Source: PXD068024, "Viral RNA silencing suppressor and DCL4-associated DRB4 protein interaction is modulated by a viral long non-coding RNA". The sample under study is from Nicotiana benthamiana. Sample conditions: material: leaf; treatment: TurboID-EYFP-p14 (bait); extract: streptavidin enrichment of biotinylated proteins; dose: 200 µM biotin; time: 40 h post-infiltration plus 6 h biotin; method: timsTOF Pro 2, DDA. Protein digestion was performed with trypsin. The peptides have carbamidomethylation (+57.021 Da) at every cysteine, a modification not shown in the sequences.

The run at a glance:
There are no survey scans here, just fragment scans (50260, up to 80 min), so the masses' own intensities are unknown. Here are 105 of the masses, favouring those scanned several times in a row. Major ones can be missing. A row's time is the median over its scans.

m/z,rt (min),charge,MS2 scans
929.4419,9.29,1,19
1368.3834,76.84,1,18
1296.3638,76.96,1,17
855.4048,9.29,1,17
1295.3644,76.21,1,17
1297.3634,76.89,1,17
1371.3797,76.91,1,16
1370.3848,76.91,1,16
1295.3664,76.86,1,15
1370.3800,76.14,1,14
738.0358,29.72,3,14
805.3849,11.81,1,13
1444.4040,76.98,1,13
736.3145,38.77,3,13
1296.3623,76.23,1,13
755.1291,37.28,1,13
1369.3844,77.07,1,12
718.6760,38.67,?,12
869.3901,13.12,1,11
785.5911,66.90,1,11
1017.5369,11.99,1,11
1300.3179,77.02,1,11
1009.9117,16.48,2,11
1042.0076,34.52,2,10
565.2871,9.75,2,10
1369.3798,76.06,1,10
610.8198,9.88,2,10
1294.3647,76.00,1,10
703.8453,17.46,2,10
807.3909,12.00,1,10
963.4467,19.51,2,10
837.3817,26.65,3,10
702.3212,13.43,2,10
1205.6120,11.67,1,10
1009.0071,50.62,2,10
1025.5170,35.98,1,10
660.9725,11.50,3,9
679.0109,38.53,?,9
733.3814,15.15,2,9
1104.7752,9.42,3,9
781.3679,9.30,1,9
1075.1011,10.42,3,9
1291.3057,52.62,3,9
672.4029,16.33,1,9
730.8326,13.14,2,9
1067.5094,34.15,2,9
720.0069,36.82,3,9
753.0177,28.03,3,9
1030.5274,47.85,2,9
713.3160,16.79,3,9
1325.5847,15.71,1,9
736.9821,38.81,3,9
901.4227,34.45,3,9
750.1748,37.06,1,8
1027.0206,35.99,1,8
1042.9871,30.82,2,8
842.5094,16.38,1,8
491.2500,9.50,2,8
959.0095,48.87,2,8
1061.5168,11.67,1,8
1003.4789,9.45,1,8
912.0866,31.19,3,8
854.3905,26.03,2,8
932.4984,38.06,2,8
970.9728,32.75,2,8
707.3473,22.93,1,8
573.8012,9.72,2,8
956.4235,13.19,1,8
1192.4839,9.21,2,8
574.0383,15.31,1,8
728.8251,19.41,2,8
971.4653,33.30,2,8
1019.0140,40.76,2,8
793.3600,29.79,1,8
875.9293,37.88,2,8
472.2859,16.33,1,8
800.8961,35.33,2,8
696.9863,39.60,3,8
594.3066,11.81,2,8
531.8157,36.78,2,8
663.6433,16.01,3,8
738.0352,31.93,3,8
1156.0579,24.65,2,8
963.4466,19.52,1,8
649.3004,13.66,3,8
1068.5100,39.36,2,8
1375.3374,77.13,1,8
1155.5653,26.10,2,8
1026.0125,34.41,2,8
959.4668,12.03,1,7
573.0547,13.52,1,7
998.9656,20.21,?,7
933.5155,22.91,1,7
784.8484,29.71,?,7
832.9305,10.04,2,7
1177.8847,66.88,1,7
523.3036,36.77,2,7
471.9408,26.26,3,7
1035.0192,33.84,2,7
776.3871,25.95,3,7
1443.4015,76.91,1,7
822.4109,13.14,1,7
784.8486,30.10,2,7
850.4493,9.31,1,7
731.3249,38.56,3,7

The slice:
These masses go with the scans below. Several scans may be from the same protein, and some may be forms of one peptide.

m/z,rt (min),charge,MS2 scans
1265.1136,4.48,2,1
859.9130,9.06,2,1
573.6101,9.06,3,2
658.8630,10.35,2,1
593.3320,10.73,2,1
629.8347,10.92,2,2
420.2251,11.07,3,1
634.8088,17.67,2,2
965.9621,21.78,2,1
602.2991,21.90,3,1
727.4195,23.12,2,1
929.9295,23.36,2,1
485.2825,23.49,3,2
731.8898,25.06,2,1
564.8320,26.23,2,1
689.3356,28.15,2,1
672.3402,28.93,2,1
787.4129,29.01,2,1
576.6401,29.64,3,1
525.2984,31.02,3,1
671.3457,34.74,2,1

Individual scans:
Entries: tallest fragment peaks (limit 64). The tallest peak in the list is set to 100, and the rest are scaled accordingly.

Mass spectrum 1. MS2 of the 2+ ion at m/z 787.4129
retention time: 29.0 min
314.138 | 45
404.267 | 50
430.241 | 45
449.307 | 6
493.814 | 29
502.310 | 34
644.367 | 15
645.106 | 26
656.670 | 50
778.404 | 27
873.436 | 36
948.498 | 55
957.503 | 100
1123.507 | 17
Fragment annotation: 502.310 -> b4, 644.367 -> y6, 778.404 -> parent-H2O(2+), 957.503 -> y9
Hits:
1. LLQFDPESTPATVR, weak, 60%
Source protein: Serine/threonine-protein kinase TOR (LOC104242814, A0A1U7XZ88, Nicotiana sylvestris), if the peptide is right

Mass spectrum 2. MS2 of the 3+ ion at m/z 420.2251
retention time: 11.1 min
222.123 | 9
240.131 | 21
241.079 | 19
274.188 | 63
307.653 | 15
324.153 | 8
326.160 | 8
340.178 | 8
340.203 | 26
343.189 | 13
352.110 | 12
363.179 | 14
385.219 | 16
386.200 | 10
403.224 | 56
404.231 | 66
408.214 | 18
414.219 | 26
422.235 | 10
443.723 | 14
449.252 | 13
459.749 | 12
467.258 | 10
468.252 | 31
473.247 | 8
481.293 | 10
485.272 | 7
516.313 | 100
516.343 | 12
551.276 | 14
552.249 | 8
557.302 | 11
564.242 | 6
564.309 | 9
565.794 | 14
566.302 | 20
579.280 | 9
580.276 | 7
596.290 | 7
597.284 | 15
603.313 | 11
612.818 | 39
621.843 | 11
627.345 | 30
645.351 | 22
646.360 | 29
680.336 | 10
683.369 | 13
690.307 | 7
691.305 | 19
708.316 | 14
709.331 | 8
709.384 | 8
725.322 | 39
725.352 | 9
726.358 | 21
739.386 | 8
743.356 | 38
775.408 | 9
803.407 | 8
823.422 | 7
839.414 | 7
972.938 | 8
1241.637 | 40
Fragment annotation: 240.131 -> b2-NH3, 274.188 -> y2, 363.179 -> b6-H2O(2+), 385.219 -> y3-H2O, 386.200 -> y3-NH3, 403.224 -> y3, 414.219 -> parent-H2O(3+), 467.258 -> b4-H2O, 468.252 -> b4-NH3, 485.272 -> b4, 516.313 -> y4, 557.302 -> y9-NH3(2+), 597.284 -> b5-NH3, 627.345 -> y5-H2O, 645.351 -> y5, 725.352 -> b6-H2O, 743.356 -> b6, 839.414 -> b7-NH3
Hits:
1. QKVEEEIEVR, very strong, 99%
Source protein: Peptide-N4-(N-acetyl-beta- glucosaminyl)asparagine amidase A-like (LOC104220039, A0A1U7W3D8, Nicotiana sylvestris)

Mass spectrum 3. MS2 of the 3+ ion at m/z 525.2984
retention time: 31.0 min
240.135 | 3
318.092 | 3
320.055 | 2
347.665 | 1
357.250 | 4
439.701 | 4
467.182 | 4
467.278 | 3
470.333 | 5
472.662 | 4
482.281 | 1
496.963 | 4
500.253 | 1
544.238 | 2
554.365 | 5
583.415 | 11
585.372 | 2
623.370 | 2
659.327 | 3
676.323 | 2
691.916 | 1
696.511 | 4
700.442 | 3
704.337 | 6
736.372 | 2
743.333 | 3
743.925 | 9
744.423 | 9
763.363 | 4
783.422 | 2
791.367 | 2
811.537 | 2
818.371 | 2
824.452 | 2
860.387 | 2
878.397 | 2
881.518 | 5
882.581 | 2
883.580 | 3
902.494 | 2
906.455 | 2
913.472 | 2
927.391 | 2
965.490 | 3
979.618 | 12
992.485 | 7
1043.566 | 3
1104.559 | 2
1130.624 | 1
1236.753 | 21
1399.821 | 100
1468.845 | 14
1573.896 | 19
Fragment annotation: 357.250 -> y3, 439.701 -> b8(2+), 467.182 -> b4, 467.278 -> y12(3+), 470.333 -> y4, 554.365 -> y10(2+), 583.415 -> y5, 696.511 -> y6, 743.925 -> y13(2+), 744.423 -> y13(2+) M+1, 763.363 -> b7, 811.537 -> y7, 860.387 -> b8-H2O, 878.397 -> b8, 882.581 -> y8, 979.618 -> y9, 1104.559 -> b10, 1236.753 -> y11, 1399.821 -> y12, 1468.845 -> y13-H2O, 1573.896 -> parent
Hits:
1. SSYEKPADLIIPIK, very strong, 99%
Source protein: Peptide-N4-(N-acetyl-beta- glucosaminyl)asparagine amidase A-like (LOC104220039, A0A1U7W3D8, Nicotiana sylvestris)

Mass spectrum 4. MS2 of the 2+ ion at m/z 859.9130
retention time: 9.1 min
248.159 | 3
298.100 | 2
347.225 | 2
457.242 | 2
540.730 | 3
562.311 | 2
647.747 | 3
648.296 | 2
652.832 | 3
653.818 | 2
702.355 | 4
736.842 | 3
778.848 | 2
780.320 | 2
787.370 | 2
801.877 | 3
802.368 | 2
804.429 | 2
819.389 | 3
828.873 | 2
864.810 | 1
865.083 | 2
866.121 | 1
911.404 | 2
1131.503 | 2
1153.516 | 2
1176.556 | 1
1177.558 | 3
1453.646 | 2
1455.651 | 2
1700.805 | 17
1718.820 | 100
Fragment annotation: 248.159 -> y2, 298.100 -> b3-H2O, 347.225 -> y3, 652.832 -> y12(2+), 702.355 -> y13(2+), 804.429 -> y8, 1176.556 -> y11, 1453.646 -> b14-H2O, 1718.820 -> parent
Hits:
1. EADVKNEESNAANVTK, strong, 90%
Source protein: N-alpha-acetyltransferase 15, NatA auxiliary subunit-like isoform X1 (LOC104228252, A0A1U7WKB3, Nicotiana sylvestris)

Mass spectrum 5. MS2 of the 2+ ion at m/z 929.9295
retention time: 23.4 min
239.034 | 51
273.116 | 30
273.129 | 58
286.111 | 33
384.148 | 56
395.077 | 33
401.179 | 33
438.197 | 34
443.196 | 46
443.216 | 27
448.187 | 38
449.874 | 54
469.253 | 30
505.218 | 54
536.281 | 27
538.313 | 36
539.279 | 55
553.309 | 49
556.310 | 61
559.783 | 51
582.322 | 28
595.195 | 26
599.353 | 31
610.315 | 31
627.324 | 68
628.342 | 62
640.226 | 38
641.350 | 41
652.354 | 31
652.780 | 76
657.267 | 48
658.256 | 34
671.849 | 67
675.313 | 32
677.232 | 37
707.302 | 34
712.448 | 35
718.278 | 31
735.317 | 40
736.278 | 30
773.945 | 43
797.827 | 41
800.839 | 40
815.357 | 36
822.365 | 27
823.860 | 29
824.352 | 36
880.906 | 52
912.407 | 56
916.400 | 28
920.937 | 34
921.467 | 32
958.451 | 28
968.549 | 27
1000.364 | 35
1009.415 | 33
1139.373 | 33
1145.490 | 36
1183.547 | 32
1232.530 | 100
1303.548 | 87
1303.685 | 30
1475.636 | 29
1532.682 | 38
Fragment annotation: 469.253 -> y3, 539.279 -> b6-NH3, 556.310 -> b6, 610.315 -> b7-NH3, 627.324 -> y5, 815.357 -> y17-NH3(2+), 823.860 -> y17(2+), 916.400 -> y8, 920.937 -> parent-H2O(2+), 1145.490 -> y11, 1232.530 -> b14, 1303.548 -> y13, 1475.636 -> y15
Hits:
1. VLGNTAASGDGSSN(+0.98)GTFFR, moderate, 75%
Source protein: Serine/threonine-protein kinase TOR (LOC104242814, A0A1U7XZ88, Nicotiana sylvestris), if the peptide is right

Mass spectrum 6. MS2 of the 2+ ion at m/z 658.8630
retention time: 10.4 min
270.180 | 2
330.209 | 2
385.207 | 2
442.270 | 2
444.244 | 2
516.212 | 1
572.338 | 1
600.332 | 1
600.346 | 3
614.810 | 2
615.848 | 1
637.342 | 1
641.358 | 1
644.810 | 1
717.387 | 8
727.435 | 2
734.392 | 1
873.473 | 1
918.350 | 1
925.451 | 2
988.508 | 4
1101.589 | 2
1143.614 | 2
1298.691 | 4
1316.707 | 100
Fragment annotation: 442.270 -> y4, 444.244 -> b4, 572.338 -> a6, 600.332 -> b6, 717.387 -> y7, 873.473 -> y9, 988.508 -> y10, 1101.589 -> y11, 1316.707 -> parent
Hits:
1. SKIDGVSSTPAVR, strong, 90%
Source protein: Dihydrolipoamide acetyltransferase component of pyruvate dehydrogenase complex (LOC104217437, A0A1U7VI26, Nicotiana sylvestris)

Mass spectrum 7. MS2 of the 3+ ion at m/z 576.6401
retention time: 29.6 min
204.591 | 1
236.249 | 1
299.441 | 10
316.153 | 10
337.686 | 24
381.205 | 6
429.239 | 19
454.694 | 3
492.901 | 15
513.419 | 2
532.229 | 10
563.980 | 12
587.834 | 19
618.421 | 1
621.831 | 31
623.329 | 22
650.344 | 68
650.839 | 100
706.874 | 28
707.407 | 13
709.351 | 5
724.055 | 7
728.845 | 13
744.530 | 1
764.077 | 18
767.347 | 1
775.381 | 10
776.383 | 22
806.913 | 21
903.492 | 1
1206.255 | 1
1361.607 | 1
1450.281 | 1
Fragment annotation: 316.153 -> b3, 429.239 -> b4, 621.831 -> y11(2+), 650.344 -> y12(2+), 706.874 -> y13(2+), 775.381 -> y7, 903.492 -> y8
Hits:
1. DSLLGPEIKPVDAMSR, strong, 90%
Source protein: Syntaxin-51-like (LOC104234766, A0A1U7XJR0, Nicotiana sylvestris)

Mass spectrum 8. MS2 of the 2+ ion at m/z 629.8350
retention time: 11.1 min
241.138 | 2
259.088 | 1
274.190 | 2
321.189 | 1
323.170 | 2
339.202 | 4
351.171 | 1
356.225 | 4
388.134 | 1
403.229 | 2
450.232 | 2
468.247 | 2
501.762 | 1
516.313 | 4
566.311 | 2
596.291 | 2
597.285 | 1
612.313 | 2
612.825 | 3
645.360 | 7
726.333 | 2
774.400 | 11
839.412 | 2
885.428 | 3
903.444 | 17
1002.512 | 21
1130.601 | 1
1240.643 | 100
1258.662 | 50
The same neutral mass as scan 2, in a different charge state and at about the same time. Recurring here: scan 2's y2, y3, y4 and y5.
Fragment annotation: 274.190 -> y2, 339.202 -> b3-NH3, 356.225 -> b3, 388.134 -> EEE internal, 403.229 -> y3, 468.247 -> b4-NH3, 501.762 -> y8(2+), 516.313 -> y4, 597.285 -> b5-NH3, 645.360 -> y5, 726.333 -> b6-NH3, 774.400 -> y6, 839.412 -> b7-NH3, 885.428 -> y7-H2O, 903.444 -> y7, 1002.512 -> y8, 1130.601 -> y9, 1258.662 -> parent
Hits:
1. QKVEEEIEVR, very strong, 99%
Source protein: Peptide-N4-(N-acetyl-beta- glucosaminyl)asparagine amidase A-like (LOC104220039, A0A1U7W3D8, Nicotiana sylvestris)

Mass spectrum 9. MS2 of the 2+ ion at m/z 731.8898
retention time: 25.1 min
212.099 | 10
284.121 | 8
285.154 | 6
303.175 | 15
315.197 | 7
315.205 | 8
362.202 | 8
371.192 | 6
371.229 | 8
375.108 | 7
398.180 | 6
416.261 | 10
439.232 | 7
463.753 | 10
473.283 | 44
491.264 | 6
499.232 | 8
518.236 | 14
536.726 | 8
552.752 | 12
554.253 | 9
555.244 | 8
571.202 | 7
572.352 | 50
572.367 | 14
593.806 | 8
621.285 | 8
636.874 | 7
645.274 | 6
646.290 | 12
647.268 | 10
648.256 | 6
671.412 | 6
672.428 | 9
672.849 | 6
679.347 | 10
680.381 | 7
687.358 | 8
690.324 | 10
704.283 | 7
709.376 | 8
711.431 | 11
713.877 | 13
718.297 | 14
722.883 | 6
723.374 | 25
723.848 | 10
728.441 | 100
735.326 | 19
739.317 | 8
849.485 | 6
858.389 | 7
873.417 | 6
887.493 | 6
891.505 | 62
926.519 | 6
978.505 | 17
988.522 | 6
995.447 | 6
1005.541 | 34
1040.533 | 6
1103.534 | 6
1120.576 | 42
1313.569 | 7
Fragment annotation: 212.099 -> b3-H2O, 303.175 -> y2, 416.261 -> y3, 473.283 -> y4, 554.253 -> b6-H2O, 555.244 -> b6-NH3, 572.352 -> y5, 671.412 -> y6, 687.358 -> y13-H2O(2+), 718.297 -> b7-NH3, 722.883 -> parent-H2O(2+), 723.374 -> parent-NH3(2+), 728.441 -> y7, 735.326 -> b7, 873.417 -> b9-H2O, 891.505 -> y8, 988.522 -> y9-NH3, 1005.541 -> y9, 1103.534 -> y10-NH3, 1120.576 -> y10
Hits:
1. ATGLDNYGVVGLQR, very strong, 99%
Source protein: Syntaxin-51-like (LOC104234766, A0A1U7XJR0, Nicotiana sylvestris)

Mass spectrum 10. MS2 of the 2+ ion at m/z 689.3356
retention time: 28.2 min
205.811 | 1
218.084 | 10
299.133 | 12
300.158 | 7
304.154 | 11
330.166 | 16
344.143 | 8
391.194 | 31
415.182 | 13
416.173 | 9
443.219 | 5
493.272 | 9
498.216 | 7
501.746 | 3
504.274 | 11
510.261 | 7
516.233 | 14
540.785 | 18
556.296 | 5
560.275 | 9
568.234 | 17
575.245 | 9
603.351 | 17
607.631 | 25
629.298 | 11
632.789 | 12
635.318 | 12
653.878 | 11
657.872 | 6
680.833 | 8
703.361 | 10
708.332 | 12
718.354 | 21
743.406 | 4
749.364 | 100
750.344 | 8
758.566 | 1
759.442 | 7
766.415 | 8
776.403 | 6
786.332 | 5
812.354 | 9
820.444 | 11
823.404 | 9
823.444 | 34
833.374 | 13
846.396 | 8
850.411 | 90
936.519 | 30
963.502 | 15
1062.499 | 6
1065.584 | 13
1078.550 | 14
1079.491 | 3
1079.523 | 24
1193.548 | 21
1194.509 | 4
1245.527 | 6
Fragment annotation: 300.158 -> b3, 330.166 -> DIT internal, 344.143 -> DDI internal, 391.194 -> y3, 415.182 -> b4, 504.274 -> y4, 510.261 -> b5-H2O, 632.789 -> y11(2+), 635.318 -> y5, 680.833 -> parent-NH3(2+), 749.364 -> y6, 833.374 -> y7-NH3, 850.411 -> y7, 963.502 -> y8, 1193.548 -> y10
Hits:
1. IADDITNMISER, very strong, 99%
Source protein: Syntaxin-51-like (LOC104234766, A0A1U7XJR0, Nicotiana sylvestris)
Probable second peptide in the scan: LAEEIGYPVM(+15.99)IK (2+, m/z 689.87): 556.296 -> b5, 603.351 -> y5, 766.415 -> y6, 823.444 -> y7, 936.519 -> y8

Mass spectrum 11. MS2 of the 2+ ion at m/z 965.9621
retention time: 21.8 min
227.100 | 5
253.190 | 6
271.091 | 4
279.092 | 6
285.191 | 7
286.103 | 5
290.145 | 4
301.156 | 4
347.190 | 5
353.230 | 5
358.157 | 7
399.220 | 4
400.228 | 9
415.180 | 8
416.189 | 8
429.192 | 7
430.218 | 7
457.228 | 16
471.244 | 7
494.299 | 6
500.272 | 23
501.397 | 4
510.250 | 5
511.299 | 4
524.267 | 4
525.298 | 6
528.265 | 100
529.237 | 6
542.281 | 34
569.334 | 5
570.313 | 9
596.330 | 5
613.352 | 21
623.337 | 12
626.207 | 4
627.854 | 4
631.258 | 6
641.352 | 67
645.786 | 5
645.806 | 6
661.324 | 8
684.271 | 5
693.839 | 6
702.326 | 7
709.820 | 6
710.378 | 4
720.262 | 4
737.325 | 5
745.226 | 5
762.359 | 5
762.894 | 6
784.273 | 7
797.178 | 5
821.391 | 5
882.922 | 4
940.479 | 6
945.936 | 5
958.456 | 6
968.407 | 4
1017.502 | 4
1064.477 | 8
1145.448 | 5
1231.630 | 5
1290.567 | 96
Fragment annotation: 227.100 -> PE internal, 358.157 -> DEI internal, 399.220 -> b4, 415.180 -> AVDE internal, 457.228 -> VDEI internal, 500.272 -> a5, 510.250 -> b5-H2O, 528.265 -> b5, 613.352 -> a6, 623.337 -> b6-H2O, 631.258 -> PTETSD internal, 641.352 -> b6, 645.786 -> y12(2+), 702.326 -> y13(2+), 737.325 -> y7, 1064.477 -> y10, 1290.567 -> y12
Hits:
1. IAVDEIPEPTETSDASEK, strong, 90%
Source protein: a variant or close relative of Dihydrolipoamide acetyltransferase component of pyruvate dehydrogenase complex (LOC104217437, A0A1U7VI26, Nicotiana sylvestris)

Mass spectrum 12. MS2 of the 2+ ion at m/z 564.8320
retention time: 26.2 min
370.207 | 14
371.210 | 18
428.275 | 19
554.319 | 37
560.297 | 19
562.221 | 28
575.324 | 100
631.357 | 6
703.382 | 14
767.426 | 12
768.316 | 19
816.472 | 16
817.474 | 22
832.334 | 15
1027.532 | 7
Fragment annotation: 370.207 -> QLQ internal, 554.319 -> b5, 575.324 -> y5, 703.382 -> y6, 816.472 -> y7
Hits:
1. LAQLQPFVGR, strong, 90%
Source protein: Serine/threonine-protein kinase TOR (LOC104242814, A0A1U7XZ88, Nicotiana sylvestris)

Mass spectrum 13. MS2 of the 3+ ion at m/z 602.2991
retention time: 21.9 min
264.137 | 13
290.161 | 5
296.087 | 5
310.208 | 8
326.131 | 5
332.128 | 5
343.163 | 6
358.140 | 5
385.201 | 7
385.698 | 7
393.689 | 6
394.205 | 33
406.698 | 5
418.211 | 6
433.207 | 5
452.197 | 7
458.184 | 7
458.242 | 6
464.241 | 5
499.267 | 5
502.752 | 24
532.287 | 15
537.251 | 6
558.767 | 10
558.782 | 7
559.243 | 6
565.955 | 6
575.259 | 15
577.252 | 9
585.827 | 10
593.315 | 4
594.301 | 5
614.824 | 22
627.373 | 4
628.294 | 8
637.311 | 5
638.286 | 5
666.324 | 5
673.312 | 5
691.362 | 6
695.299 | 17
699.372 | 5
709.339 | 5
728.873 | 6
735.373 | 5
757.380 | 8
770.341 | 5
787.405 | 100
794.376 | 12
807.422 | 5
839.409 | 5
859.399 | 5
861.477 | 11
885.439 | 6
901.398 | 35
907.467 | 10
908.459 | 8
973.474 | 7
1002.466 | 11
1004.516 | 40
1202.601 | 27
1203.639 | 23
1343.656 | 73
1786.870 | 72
Fragment annotation: 264.137 -> a2, 332.128 -> b3-NH3, 343.163 -> DIN internal, 385.201 -> y8-H2O(2+), 385.698 -> y8-NH3(2+), 394.205 -> y8(2+), 458.242 -> y4-NH3, 532.287 -> y5, 559.243 -> b5-H2O, 577.252 -> b5, 614.824 -> y12(2+), 673.312 -> b6-NH3, 728.873 -> y14(2+), 757.380 -> y15(2+), 787.405 -> y8, 901.398 -> b8-H2O, 1343.656 -> y13
Hits:
1. QYGLDINDVPGTGKDGR, strong, 90%
Source protein: Dihydrolipoamide acetyltransferase component of pyruvate dehydrogenase complex (LOC104217437, A0A1U7VI26, Nicotiana sylvestris)

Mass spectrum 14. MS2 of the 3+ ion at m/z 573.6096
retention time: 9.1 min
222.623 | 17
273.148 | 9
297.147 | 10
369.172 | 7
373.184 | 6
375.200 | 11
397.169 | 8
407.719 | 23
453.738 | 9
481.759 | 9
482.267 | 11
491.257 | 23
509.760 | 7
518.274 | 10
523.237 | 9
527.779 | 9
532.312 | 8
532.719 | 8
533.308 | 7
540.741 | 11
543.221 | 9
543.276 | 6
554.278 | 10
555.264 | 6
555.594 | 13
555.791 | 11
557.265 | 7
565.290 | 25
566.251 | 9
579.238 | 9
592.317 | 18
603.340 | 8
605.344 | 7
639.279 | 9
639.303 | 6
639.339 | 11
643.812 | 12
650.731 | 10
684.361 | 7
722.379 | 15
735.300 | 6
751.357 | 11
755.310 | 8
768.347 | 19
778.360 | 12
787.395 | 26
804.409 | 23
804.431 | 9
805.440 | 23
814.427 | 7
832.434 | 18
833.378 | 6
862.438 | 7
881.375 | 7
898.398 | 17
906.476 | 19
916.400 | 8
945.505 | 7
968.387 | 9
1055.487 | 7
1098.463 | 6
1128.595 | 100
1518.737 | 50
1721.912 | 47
Fragment annotation: 222.623 -> y4-NH3(2+), 397.169 -> b4-H2O, 523.237 -> y10-NH3(2+), 532.312 -> y5, 543.276 -> b5, 603.340 -> y6, 639.303 -> b6-H2O, 643.812 -> y12-H2O(2+), 751.357 -> y14-NH3(2+), 768.347 -> b7-H2O, 778.360 -> b15-NH3(2+), 787.395 -> y8-NH3, 804.431 -> y8, 1098.463 -> b10-H2O, 1518.737 -> y14
Hits:
1. EADVKNEESNAANVTK, strong, 90%
Source protein: N-alpha-acetyltransferase 15, NatA auxiliary subunit-like isoform X1 (LOC104228252, A0A1U7WKB3, Nicotiana sylvestris)

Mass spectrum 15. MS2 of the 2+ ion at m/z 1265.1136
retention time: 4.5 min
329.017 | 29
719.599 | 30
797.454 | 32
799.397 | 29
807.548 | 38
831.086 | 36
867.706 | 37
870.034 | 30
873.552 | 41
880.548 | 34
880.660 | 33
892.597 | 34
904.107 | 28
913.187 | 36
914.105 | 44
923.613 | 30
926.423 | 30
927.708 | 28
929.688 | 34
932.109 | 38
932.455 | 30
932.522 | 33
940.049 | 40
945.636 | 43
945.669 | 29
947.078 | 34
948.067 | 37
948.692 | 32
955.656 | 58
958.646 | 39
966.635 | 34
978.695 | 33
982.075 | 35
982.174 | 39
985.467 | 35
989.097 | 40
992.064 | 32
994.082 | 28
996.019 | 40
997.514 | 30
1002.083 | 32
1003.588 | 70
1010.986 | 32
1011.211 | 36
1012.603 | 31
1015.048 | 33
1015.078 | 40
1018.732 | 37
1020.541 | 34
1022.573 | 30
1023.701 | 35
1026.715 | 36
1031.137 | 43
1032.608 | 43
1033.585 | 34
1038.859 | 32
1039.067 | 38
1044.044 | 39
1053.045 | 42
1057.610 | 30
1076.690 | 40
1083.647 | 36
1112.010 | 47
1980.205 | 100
Fragment annotation: no assignments
Hits: unidentified

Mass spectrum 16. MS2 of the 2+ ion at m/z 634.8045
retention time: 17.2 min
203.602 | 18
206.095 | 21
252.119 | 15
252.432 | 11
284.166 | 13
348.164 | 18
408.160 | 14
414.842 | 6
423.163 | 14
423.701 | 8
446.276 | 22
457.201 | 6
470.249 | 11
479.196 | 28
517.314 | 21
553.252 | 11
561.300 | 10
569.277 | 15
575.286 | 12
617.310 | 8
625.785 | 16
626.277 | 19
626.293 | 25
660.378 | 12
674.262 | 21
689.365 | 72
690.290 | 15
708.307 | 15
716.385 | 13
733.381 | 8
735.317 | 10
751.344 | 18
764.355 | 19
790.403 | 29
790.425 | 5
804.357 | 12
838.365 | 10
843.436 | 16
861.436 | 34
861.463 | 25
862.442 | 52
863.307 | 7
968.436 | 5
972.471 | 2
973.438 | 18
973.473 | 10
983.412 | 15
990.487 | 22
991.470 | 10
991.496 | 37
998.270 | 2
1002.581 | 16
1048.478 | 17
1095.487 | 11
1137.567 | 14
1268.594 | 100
Fragment annotation: 408.160 -> b3, 446.276 -> y4, 479.196 -> b4, 561.300 -> y5, 569.277 -> y10(2+), 625.785 -> parent-H2O(2+), 626.293 -> parent-NH3(2+), 689.365 -> y6, 690.290 -> b6-H2O, 708.307 -> b6, 790.403 -> y7, 843.436 -> y8-H2O, 861.436 -> y8, 863.307 -> b8-NH3, 972.471 -> y9-H2O, 973.473 -> y9-NH3, 990.487 -> y9, 1137.567 -> y10, 1268.594 -> parent
Hits:
1. MFEATQDGLTR, very strong, 99%
Source protein: Serine/threonine-protein kinase TOR (LOC104242814, A0A1U7XZ88, Nicotiana sylvestris)

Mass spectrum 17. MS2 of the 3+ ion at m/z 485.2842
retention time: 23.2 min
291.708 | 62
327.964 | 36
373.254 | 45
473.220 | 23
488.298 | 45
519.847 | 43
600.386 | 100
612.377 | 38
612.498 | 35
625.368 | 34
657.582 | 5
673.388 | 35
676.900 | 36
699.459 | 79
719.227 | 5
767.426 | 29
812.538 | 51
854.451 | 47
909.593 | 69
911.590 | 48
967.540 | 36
Fragment annotation: 373.254 -> y3, 600.386 -> y5, 612.377 -> y11(2+), 676.900 -> y12(2+), 699.459 -> y6, 812.538 -> y7, 854.451 -> b8, 909.593 -> y8, 967.540 -> b9
Hits:
1. TEEGKPLVLNVVR, very strong, 99%
Source protein: Aspartate aminotransferase (LOC104231374, A0A1U7X890, Nicotiana sylvestris)

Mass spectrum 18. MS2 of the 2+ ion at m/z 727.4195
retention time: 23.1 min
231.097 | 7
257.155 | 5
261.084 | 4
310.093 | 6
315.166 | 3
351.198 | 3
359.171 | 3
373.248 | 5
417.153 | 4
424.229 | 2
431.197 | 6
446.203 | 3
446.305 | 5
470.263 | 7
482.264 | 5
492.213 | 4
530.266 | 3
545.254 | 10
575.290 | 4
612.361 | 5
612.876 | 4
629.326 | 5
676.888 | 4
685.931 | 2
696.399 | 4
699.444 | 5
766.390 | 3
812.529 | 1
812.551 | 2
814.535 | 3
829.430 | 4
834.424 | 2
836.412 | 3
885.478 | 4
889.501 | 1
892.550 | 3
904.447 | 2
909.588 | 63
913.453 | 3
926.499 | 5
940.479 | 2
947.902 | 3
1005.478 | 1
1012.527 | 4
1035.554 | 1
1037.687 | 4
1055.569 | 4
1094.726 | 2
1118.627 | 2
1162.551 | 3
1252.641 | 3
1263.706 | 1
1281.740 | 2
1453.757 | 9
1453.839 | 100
The same neutral mass as scan 17, at another charge and at about the same time. Recurring here: scan 17's y6, y7, y8 and y12(2+).
Fragment annotation: 231.097 -> b2, 315.166 -> EGK internal, 470.263 -> y4-NH3, 545.254 -> b5, 676.888 -> y12(2+), 699.444 -> y6, 812.529 -> y7, 892.550 -> y8-NH3, 909.588 -> y8, 1037.687 -> y9, 1094.726 -> y10, 1453.839 -> parent
Hits:
1. TEEGKPLVLNVVR, very strong, 99%
Source protein: Aspartate aminotransferase (LOC104231374, A0A1U7X890, Nicotiana sylvestris)

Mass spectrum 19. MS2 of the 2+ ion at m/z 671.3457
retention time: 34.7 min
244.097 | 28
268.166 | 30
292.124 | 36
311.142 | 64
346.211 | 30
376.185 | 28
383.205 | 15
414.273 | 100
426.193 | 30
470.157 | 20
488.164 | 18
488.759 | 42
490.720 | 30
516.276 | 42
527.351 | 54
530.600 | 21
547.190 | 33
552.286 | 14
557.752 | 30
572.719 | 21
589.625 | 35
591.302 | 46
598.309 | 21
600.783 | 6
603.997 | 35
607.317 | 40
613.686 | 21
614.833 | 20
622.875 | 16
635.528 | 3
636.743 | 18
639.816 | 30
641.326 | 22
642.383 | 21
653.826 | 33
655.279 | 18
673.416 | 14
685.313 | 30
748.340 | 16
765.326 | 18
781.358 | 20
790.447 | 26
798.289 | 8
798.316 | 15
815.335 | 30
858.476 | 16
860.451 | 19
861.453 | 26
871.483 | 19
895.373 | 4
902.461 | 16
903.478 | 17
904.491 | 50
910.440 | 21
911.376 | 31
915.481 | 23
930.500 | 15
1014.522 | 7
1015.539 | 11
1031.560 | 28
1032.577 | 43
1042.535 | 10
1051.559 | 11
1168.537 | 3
Fragment annotation: 268.166 -> PLG internal, 311.142 -> b2, 376.185 -> FDI internal, 414.273 -> y4, 516.276 -> y9(2+), 527.351 -> y5, 642.383 -> y6, 798.316 -> b6-NH3, 815.335 -> b6, 903.478 -> y8, 911.376 -> b7-NH3, 1014.522 -> y9-NH3, 1031.560 -> y9
Hits:
1. FYQNFDIPLGK, very strong, 99%
Source protein: 1-phosphatidylinositol-3-phosphate 5-kinase (LOC104210552, A0A1U7UYG5, Nicotiana sylvestris)

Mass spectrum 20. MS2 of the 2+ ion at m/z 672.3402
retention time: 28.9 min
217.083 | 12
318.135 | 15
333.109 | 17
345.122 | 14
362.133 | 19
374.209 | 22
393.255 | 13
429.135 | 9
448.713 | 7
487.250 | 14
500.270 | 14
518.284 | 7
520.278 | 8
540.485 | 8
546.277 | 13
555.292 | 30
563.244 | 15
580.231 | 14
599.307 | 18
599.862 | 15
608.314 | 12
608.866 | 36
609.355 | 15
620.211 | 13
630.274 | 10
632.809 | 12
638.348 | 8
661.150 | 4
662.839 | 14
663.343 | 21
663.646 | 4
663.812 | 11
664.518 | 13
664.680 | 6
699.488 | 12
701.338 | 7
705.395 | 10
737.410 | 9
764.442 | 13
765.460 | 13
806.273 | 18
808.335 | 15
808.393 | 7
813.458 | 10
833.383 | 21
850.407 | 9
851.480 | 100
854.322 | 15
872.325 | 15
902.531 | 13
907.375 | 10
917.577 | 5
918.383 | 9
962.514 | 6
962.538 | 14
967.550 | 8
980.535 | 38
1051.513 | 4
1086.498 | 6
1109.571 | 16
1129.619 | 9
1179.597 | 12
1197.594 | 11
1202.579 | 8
Fragment annotation: 546.277 -> y9-H2O(2+), 555.292 -> y9(2+), 580.231 -> b5, 663.343 -> parent-H2O(2+), 764.442 -> y6, 851.480 -> y7, 854.322 -> b7-H2O, 872.325 -> b7, 962.514 -> y8-H2O, 980.535 -> y8, 1109.571 -> y9, 1179.597 -> y10-NH3
Hits:
1. FSEESYEVILK, very strong, 99%
Source protein: Dihydrolipoamide acetyltransferase component of pyruvate dehydrogenase complex (LOC104217437, A0A1U7VI26, Nicotiana sylvestris)

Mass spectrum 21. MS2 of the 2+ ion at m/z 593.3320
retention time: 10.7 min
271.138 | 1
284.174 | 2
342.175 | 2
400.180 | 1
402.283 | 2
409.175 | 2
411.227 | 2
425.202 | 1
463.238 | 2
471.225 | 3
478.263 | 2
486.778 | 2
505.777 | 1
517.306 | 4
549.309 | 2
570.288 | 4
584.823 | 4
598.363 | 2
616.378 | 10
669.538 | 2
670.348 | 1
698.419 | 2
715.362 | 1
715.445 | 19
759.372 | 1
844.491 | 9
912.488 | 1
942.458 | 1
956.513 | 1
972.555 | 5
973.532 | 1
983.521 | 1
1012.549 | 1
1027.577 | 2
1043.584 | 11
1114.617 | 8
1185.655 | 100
Fragment annotation: 271.138 -> AAQ internal, 342.175 -> b4, 400.180 -> AAQE internal, 402.283 -> y3, 471.225 -> b5, 478.263 -> y8-NH3(2+), 486.778 -> y8(2+), 517.306 -> y4, 549.309 -> y10-NH3(2+), 570.288 -> b6, 584.823 -> parent-NH3(2+), 598.363 -> y5-H2O, 616.378 -> y5, 698.419 -> y6-NH3, 715.445 -> y6, 844.491 -> y7, 912.488 -> b9, 972.555 -> y8, 1043.584 -> y9, 1114.617 -> y10, 1185.655 -> parent
Hits:
1. AAAQEVVDKVR, very strong, 99%
Source protein: Serine/threonine-protein kinase TOR (LOC104242814, A0A1U7XZ88, Nicotiana sylvestris)

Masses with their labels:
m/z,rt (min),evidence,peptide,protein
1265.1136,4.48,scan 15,unknown,-
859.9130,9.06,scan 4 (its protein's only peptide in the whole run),EADVKNEESNAANVTK,"N-alpha-acetyltransferase 15, NatA auxiliary subunit-like isoform X1 (A0A1U7WKB3) (rests on one peptide)"
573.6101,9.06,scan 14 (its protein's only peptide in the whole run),EADVKNEESNAANVTK,"N-alpha-acetyltransferase 15, NatA auxiliary subunit-like isoform X1 (A0A1U7WKB3) (rests on one peptide)"
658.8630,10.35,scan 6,SKIDGVSSTPAVR,Dihydrolipoamide acetyltransferase component of pyruvate dehydrogenase complex (A0A1U7VI26)
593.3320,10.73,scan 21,AAAQEVVDKVR,Serine/threonine-protein kinase TOR (A0A1U7XZ88)
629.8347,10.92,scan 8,QKVEEEIEVR,Peptide-N4-(N-acetyl-beta- glucosaminyl)asparagine amidase A-like (A0A1U7W3D8)
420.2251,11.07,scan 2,QKVEEEIEVR,Peptide-N4-(N-acetyl-beta- glucosaminyl)asparagine amidase A-like (A0A1U7W3D8)
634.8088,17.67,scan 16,MFEATQDGLTR,Serine/threonine-protein kinase TOR (A0A1U7XZ88)
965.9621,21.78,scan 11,IAVDEIPEPTETSDASEK,a variant or close relative of Dihydrolipoamide acetyltransferase component of pyruvate dehydrogenase complex (A0A1U7VI26)
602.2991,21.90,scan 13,QYGLDINDVPGTGKDGR,Dihydrolipoamide acetyltransferase component of pyruvate dehydrogenase complex (A0A1U7VI26)
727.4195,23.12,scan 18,TEEGKPLVLNVVR,Aspartate aminotransferase (A0A1U7X890)
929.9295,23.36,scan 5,VLGNTAASGDGSSN(+0.98)GTFFR (uncertain),"Serine/threonine-protein kinase TOR (A0A1U7XZ88), if the peptide is right"
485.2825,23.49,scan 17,TEEGKPLVLNVVR,Aspartate aminotransferase (A0A1U7X890)
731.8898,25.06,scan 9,ATGLDNYGVVGLQR,Syntaxin-51-like (A0A1U7XJR0)
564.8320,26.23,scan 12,LAQLQPFVGR,Serine/threonine-protein kinase TOR (A0A1U7XZ88)
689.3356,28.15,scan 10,IADDITNMISER,Syntaxin-51-like (A0A1U7XJR0)
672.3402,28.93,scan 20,FSEESYEVILK,Dihydrolipoamide acetyltransferase component of pyruvate dehydrogenase complex (A0A1U7VI26)
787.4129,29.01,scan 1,LLQFDPESTPATVR (uncertain),"Serine/threonine-protein kinase TOR (A0A1U7XZ88), if the peptide is right"
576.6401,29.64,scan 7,DSLLGPEIKPVDAMSR,Syntaxin-51-like (A0A1U7XJR0)
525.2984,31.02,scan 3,SSYEKPADLIIPIK,Peptide-N4-(N-acetyl-beta- glucosaminyl)asparagine amidase A-like (A0A1U7W3D8)
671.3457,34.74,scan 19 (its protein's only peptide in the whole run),FYQNFDIPLGK,1-phosphatidylinositol-3-phosphate 5-kinase (A0A1U7UYG5) (rests on one peptide)

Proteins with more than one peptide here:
- Scans 2, 3 and 8: 2 peptides of Peptide-N4-(N-acetyl-beta- glucosaminyl)asparagine amidase A-like (LOC104220039, A0A1U7W3D8, Nicotiana sylvestris). These scans cover residues 194-207 and 442-451 of its 579 residues.
- Scans 6, 11, 13 and 20: 4 peptides of Dihydrolipoamide acetyltransferase component of pyruvate dehydrogenase complex (LOC104217437, A0A1U7VI26, Nicotiana sylvestris) or of its close relatives.
- Scans 7, 9 and 10: 3 peptides of Syntaxin-51-like (LOC104234766, A0A1U7XJR0, Nicotiana sylvestris). These scans cover residues 18-29 and 108-137 of its 233 residues.
- Scans 12, 16 and 21: 3 peptides of Serine/threonine-protein kinase TOR (LOC104242814, A0A1U7XZ88, Nicotiana sylvestris). These scans cover residues 237-247, 1255-1264 and 1912-1922 of its 2497 residues. Scans 1 and 5 may belong here too.